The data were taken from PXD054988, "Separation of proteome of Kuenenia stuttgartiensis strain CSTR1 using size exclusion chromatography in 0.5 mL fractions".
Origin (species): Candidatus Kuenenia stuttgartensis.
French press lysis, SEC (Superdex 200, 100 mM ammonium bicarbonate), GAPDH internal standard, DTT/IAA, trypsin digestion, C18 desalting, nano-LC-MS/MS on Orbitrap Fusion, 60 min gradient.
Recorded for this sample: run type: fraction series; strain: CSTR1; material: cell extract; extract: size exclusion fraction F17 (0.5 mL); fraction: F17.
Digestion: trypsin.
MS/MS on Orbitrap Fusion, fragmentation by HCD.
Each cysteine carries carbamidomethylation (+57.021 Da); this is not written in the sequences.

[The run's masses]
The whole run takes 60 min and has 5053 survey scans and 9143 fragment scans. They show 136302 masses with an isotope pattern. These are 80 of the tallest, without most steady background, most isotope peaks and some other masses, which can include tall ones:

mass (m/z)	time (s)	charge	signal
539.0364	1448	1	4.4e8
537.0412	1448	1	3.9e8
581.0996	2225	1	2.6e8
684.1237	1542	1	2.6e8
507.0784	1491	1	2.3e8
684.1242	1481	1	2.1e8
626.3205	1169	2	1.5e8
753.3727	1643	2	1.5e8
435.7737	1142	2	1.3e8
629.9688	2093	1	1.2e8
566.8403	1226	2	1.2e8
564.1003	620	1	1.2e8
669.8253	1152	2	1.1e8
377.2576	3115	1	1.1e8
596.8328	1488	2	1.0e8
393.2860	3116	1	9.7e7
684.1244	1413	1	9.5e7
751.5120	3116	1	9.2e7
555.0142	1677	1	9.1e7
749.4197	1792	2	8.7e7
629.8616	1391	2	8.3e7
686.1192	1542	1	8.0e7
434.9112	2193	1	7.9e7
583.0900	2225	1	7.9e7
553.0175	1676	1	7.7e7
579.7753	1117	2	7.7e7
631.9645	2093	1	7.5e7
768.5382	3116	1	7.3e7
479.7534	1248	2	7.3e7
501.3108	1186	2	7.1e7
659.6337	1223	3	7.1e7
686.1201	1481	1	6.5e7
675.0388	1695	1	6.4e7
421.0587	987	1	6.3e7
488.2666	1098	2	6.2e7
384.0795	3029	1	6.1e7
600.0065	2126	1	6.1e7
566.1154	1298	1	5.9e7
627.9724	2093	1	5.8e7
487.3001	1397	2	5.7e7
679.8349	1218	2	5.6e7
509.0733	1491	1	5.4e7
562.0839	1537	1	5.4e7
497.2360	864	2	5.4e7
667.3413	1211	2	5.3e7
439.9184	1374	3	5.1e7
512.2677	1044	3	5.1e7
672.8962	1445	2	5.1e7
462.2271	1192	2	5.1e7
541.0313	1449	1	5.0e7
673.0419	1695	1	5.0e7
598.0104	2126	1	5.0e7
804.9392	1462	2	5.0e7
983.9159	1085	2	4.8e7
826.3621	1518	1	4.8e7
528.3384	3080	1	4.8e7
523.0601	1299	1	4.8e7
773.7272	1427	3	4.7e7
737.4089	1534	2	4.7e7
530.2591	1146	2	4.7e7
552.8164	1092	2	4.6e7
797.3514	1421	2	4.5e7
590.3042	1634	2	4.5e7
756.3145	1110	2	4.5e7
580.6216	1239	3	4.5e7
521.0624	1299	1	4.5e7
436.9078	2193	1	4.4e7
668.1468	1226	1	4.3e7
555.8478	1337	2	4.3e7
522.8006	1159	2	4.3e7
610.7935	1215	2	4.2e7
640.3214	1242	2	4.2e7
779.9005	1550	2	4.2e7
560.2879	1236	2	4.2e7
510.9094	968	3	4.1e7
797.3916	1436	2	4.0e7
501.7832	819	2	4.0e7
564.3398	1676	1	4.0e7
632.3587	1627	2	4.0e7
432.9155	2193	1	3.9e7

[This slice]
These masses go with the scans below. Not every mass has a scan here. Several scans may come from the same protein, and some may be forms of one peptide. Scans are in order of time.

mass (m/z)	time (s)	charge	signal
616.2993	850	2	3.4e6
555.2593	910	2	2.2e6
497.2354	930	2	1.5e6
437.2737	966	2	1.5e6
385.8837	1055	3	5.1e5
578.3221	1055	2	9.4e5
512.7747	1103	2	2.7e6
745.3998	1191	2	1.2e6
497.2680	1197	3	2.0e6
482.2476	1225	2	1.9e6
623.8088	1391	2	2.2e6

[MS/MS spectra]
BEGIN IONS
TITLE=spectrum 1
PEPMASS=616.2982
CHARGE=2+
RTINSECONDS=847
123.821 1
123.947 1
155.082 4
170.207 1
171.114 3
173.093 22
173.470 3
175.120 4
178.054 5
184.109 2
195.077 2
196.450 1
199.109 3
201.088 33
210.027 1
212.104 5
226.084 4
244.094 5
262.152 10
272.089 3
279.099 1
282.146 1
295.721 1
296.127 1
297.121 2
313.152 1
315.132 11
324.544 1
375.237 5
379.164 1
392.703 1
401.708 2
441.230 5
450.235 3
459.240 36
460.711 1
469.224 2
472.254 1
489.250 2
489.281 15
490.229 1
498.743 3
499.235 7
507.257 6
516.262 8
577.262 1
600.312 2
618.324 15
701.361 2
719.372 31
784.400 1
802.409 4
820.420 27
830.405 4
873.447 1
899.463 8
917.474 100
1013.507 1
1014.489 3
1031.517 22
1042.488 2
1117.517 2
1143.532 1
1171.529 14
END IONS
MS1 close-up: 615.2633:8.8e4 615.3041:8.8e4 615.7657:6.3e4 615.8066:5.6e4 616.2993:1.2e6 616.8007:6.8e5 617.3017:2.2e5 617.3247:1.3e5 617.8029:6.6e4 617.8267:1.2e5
Peak assignments:
ion	m/z
internal PT-28	171.114
a2	173.093
y1	175.120
internal NP-28	184.109
internal PT	199.109
b2	201.088
internal NP	212.104
internal EN-18	226.084
internal EN	244.094
y2	262.152
b3-18	297.121
internal NPT	313.152
b3	315.132
y3	375.237
y7-18^2	401.708
y8-18^2	450.235
y8^2	459.240
y4-17	472.254
y4	489.281
y9-18^2	507.257
y9^2	516.262
y5-18	600.312
y5	618.324
y6-18	701.361
y6	719.372
y7-18	802.409
y7	820.420
y8-18	899.463
y8	917.474
y9-18	1013.507
y9-17	1014.489
y9	1031.517
y10-17	1143.532
Peptide call: AENPTTENISR, 0.99

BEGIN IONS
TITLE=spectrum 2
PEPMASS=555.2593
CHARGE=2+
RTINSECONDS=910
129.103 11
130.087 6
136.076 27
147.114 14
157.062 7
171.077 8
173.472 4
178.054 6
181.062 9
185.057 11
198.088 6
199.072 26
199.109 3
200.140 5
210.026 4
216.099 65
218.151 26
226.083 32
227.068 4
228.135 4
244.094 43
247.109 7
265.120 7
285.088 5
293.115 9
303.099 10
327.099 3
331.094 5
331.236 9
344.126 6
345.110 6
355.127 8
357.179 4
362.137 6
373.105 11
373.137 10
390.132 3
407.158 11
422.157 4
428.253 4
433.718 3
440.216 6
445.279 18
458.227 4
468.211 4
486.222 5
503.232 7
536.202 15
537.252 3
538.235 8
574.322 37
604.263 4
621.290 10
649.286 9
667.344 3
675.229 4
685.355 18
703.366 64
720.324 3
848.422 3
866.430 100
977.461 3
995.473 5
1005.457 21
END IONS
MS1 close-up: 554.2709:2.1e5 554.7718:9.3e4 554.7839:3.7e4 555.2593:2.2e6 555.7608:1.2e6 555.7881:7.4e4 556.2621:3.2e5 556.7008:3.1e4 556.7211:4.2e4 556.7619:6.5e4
Peak assignments:
ion	m/z
y1-18	129.103
y1-17	130.087
immonium Y	136.076
y1	147.114
y2-18	200.140
a2	216.099
y2	218.151
b2-18	226.083
b2-17	227.068
internal NI	228.135
b2	244.094
internal EY-28	265.120
internal EY	293.115
y3	331.236
internal EEN-18	355.127
internal ENI	357.179
internal EEN	373.137
b3-17	390.132
b3	407.158
internal EYE	422.157
y4-17	428.253
y7^2	433.718
y4	445.279
internal EENI	486.222
b4	536.202
y5	574.322
y6-18	685.355
y6	703.366
y7-18	848.422
y7	866.430
y8-18	977.461
y8	995.473
Peptide call: NEYEENIAK, 0.99

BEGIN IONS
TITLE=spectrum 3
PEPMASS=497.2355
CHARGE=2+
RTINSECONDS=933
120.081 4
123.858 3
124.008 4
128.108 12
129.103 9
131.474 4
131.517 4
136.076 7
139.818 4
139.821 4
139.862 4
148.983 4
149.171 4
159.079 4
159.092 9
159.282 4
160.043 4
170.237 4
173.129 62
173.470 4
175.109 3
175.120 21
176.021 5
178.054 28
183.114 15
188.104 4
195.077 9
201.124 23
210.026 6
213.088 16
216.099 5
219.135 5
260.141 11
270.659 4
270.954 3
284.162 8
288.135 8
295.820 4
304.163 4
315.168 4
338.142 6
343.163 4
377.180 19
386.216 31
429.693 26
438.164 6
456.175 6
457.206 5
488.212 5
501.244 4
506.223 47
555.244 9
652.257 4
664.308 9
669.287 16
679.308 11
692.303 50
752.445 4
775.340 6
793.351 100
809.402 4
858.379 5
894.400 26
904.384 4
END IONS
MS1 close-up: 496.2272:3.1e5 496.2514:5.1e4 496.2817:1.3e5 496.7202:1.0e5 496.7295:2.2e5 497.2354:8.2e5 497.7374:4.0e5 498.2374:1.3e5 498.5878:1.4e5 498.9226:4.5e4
Peak assignments:
ion	m/z
immonium W	159.092
a2	173.129
y1	175.120
b2-18	183.114
b2	201.124
internal TW-28	260.141
b3-18	284.162
internal TW	288.135
y5-17^2	338.142
y3	377.180
y4-18	488.212
y4	506.223
y5	692.303
y6-18	775.340
y6	793.351
y7	894.400
Peptide call: VTTWESDR, 0.99

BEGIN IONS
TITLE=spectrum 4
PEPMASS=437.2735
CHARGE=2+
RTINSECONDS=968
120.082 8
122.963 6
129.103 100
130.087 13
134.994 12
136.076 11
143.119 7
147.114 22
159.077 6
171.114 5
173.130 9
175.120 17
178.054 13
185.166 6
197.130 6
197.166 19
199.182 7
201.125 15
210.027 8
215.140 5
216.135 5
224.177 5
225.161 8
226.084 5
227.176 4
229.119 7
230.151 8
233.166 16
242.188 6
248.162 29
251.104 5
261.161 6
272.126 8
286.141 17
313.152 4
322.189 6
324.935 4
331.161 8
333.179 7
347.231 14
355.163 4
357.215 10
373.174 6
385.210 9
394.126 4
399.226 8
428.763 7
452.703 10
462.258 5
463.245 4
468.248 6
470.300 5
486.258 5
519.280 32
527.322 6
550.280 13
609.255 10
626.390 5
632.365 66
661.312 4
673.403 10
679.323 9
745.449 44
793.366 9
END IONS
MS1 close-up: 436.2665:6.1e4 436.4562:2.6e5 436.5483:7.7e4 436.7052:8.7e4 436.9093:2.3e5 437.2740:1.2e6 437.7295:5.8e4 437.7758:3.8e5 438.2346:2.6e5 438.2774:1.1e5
Peak assignments:
ion	m/z
y1-18	129.103
y1-17	130.087
y1	147.114
b2-18	224.177
b2-17	225.161
y2-18	230.151
b2	242.188
y2	248.162
internal GDV	272.126
internal IGD	286.141
y3	347.231
internal GDVT	373.174
internal IGDV	385.210
internal LIGD	399.226
prec-17^2	428.763
y4	462.258
y5	519.280
b5	527.322
b6	626.390
y6	632.365
y7	745.449
Peptide call: KLIGDVTK, 0.99

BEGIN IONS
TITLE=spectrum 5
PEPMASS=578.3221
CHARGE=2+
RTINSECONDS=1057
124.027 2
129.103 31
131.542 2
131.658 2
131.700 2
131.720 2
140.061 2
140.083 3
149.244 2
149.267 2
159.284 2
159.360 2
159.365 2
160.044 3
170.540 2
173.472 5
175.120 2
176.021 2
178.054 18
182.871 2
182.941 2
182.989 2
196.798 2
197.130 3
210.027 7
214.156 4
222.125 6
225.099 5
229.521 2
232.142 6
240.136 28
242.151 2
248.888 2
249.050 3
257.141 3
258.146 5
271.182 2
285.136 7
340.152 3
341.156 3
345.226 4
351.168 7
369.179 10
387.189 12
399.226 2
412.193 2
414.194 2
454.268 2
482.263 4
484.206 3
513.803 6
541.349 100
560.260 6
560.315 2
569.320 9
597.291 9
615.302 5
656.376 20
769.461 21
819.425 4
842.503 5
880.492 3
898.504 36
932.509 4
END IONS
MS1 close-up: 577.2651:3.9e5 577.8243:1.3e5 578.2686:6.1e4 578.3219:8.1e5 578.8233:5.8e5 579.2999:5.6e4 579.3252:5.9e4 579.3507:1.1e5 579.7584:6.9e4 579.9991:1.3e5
Peak assignments:
ion	m/z
y1	175.120
internal PV	197.130
y2	232.142
b2-18	240.136
b2	258.146
y3	345.226
b3-18	369.179
b3	387.189
b4-18	482.263
y9^2	513.803
y5	541.349
prec-18^2	569.320
b5-18	597.291
b5	615.302
y6	656.376
y7	769.461
y8-18	880.492
y8	898.504
Peptide call: EKELDPVIGR, 0.99

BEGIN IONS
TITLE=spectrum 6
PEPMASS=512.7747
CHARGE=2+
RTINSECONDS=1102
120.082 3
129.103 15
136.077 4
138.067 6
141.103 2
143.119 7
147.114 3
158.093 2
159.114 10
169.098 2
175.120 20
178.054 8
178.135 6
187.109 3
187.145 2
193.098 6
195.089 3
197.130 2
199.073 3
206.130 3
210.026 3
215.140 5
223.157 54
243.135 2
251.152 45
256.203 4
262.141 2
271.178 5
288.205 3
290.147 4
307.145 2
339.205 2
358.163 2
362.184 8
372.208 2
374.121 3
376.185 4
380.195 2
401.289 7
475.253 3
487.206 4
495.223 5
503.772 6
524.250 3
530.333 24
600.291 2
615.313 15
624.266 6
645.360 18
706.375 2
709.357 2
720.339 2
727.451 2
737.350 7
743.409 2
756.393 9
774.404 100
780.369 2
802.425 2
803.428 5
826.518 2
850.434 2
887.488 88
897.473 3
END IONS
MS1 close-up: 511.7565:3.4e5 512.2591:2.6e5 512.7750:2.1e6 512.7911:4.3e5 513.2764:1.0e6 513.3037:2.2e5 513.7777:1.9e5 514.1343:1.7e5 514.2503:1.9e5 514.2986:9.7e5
Peak assignments:
ion	m/z
y1-17	158.093
y1	175.120
internal LE-28	215.140
a2	223.157
internal LE	243.135
b2	251.152
y2-17	271.178
y2	288.205
internal LED	358.163
b3-18	362.184
internal EDE	374.121
b3	380.195
y3	401.289
internal LEDE	487.206
b4	495.223
prec-18^2	503.772
y4	530.333
b5	624.266
y5	645.360
a6	709.357
b6	737.350
y6-18	756.393
y6	774.404
b7	850.434
y7	887.488
Peptide call: HLEDEIIR, 0.99

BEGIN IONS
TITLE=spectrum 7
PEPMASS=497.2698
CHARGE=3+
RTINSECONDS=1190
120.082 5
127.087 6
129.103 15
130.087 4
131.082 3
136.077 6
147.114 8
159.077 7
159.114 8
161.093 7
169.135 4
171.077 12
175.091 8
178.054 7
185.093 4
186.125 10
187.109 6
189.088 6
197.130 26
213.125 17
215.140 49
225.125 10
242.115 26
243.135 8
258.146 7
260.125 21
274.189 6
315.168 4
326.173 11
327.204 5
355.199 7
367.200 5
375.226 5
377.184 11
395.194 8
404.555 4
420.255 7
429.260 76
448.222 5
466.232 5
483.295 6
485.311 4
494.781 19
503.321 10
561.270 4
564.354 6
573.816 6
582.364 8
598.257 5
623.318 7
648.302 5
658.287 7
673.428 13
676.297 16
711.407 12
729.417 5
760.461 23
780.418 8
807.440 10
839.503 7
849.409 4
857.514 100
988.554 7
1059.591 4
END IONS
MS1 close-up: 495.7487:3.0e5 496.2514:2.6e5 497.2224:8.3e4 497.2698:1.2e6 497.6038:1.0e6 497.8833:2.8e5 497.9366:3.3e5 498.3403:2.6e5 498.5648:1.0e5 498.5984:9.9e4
Peak assignments:
ion	m/z
y1-18	129.103
y1-17	130.087
internal SA-28	131.082
y1	147.114
internal SA	159.077
internal TS-28	161.093
internal TS-18	171.077
internal PS	185.093
internal TS	189.088
a2	215.140
b2-18	225.125
internal PSG	242.115
b2	243.135
y2-18	258.146
internal TSA	260.125
b3-18	326.173
internal PSGI	355.199
y3	375.226
y8-18^2	420.255
y8^2	429.260
internal PSGIK	483.295
y4-18	485.311
y9^2	494.781
y4	503.321
y11^2	573.816
internal PSGIKV	582.364
y6	673.428
y7	760.461
y8-18	839.503
y8	857.514
y9	988.554
y10	1059.591
Peptide call: ELTSAMPSGIKVEK, 0.99

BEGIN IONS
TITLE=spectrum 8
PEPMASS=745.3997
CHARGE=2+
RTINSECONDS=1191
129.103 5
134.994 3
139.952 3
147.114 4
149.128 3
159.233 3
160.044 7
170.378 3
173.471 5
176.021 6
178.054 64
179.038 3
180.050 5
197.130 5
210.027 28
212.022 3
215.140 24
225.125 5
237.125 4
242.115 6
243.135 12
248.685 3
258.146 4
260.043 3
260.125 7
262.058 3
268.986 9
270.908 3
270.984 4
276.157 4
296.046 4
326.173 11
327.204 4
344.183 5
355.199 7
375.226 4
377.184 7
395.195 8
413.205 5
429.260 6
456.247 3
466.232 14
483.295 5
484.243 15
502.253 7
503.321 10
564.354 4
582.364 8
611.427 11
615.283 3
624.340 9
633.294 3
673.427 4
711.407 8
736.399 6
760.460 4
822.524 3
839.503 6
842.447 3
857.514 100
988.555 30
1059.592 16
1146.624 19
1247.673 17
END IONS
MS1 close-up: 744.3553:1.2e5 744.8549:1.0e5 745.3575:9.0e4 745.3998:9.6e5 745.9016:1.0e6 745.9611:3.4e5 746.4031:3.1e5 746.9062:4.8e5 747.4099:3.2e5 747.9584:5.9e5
The same neutral mass as scan 7, at another charge and at about the same time. The peaks in common include that scan's y3, y4, y6, y7, y8, y8^2, y9 and y10.
Peak assignments:
ion	m/z
y1-18	129.103
y1	147.114
a2	215.140
b2-18	225.125
internal PSG	242.115
b2	243.135
y2-18	258.146
internal TSA	260.125
y2	276.157
b3-18	326.173
b3	344.183
internal PSGI	355.199
y3	375.226
b4-18	413.205
y8^2	429.260
internal PSGIK	483.295
b5-18	484.243
b5	502.253
y4	503.321
internal PSGIKV	582.364
b6-18	615.283
y12^2	624.340
b6	633.294
y6	673.427
prec-18^2	736.399
y7	760.460
y8-18	839.503
y8	857.514
y9	988.555
y10	1059.592
y11	1146.624
y12	1247.673
Peptide call: ELTSAMPSGIKVEK, 0.99

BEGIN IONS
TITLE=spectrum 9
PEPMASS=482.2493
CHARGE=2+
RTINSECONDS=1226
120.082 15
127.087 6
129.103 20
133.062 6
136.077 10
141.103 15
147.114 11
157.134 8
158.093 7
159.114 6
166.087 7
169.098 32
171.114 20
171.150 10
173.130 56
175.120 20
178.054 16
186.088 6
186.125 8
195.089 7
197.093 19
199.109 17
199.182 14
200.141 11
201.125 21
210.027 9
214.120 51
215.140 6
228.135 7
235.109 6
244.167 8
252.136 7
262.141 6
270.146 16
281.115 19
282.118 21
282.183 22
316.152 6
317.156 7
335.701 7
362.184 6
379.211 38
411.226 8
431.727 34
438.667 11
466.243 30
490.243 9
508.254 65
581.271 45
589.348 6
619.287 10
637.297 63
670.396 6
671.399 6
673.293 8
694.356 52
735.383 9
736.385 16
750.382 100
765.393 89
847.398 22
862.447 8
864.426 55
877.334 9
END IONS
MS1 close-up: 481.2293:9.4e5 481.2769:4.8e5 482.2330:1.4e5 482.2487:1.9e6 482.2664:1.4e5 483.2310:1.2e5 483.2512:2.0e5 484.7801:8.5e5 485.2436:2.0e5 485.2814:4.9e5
Peak assignments:
ion	m/z
immonium F	120.082
y1-17	158.093
a2	171.114
y1	175.120
b2	199.109
b3-18	252.136
b3	270.146
internal PAL	282.183
internal LDS	316.152
y3-17	362.184
y3	379.211
y8^2	431.727
y4	466.243
y5	581.271
y6	694.356
y7	765.393
y8	862.447
Peptide call: TPALDSFGR, 0.99

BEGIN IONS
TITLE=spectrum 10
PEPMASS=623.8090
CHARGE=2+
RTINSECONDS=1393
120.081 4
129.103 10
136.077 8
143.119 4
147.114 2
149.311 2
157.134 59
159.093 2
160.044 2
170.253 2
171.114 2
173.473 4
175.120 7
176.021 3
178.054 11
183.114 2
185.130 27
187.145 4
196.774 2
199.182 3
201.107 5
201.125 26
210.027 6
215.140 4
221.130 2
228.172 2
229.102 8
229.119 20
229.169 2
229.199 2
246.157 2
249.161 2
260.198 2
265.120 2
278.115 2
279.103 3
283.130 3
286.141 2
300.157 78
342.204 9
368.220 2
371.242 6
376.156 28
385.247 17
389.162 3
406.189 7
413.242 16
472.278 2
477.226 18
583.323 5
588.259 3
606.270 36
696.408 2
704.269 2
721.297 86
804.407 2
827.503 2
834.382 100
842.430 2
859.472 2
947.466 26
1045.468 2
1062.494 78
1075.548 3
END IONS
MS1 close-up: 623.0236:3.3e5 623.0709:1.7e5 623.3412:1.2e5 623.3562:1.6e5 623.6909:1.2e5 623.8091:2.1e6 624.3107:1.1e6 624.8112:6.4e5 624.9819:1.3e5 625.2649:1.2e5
Peak assignments:
ion	m/z
a2	157.134
y1	175.120
b2	185.130
internal ID-28	201.125
internal ID	229.119
y2	246.157
b3	300.157
internal IDI	342.204
a4	385.247
y3-17	389.162
y3	406.189
b4	413.242
y4	477.226
y5-18	588.259
y5	606.270
y6-17	704.269
y6	721.297
y7	834.382
y8	947.466
y9-17	1045.468
y9	1062.494
Peptide call: AIDIIDEACAR, 0.99

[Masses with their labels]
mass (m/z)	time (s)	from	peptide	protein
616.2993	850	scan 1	AENPTTENISR	queD
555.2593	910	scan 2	NEYEENIAK	Strongly similar to proton-translocating NADH dehydrogenase I, 51 kDa subunit (NuoF) (A0A2C9CDQ2)
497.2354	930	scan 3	VTTWESDR	queD
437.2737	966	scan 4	KLIGDVTK	queD
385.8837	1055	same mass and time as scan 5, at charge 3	EKELDPVIGR	clpC
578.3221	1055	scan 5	EKELDPVIGR	clpC
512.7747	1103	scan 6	HLEDEIIR	clpC
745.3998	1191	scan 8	ELTSAMPSGIKVEK	queD
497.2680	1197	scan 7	ELTSAMPSGIKVEK	queD
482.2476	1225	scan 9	TPALDSFGR	clpC
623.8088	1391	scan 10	AIDIIDEACAR	clpC

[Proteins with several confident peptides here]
- Scans 1, 3, 4, 7 and 8: 4 peptides of 6-carboxy-5,6,7,8-tetrahydropterin synthase (queD, Q1Q1D3, Kuenenia stuttgartiensis). These scans cover residues 56-63, 78-88 and 93-114 of its 121 residues.
- Scans 5, 6, 9 and 10: 4 peptides of Chaperone protein ClpB (clpC, Q1Q1E8, Kuenenia stuttgartiensis). These scans cover residues 165-173, 181-190, 396-406 and 420-427 of its 826 residues.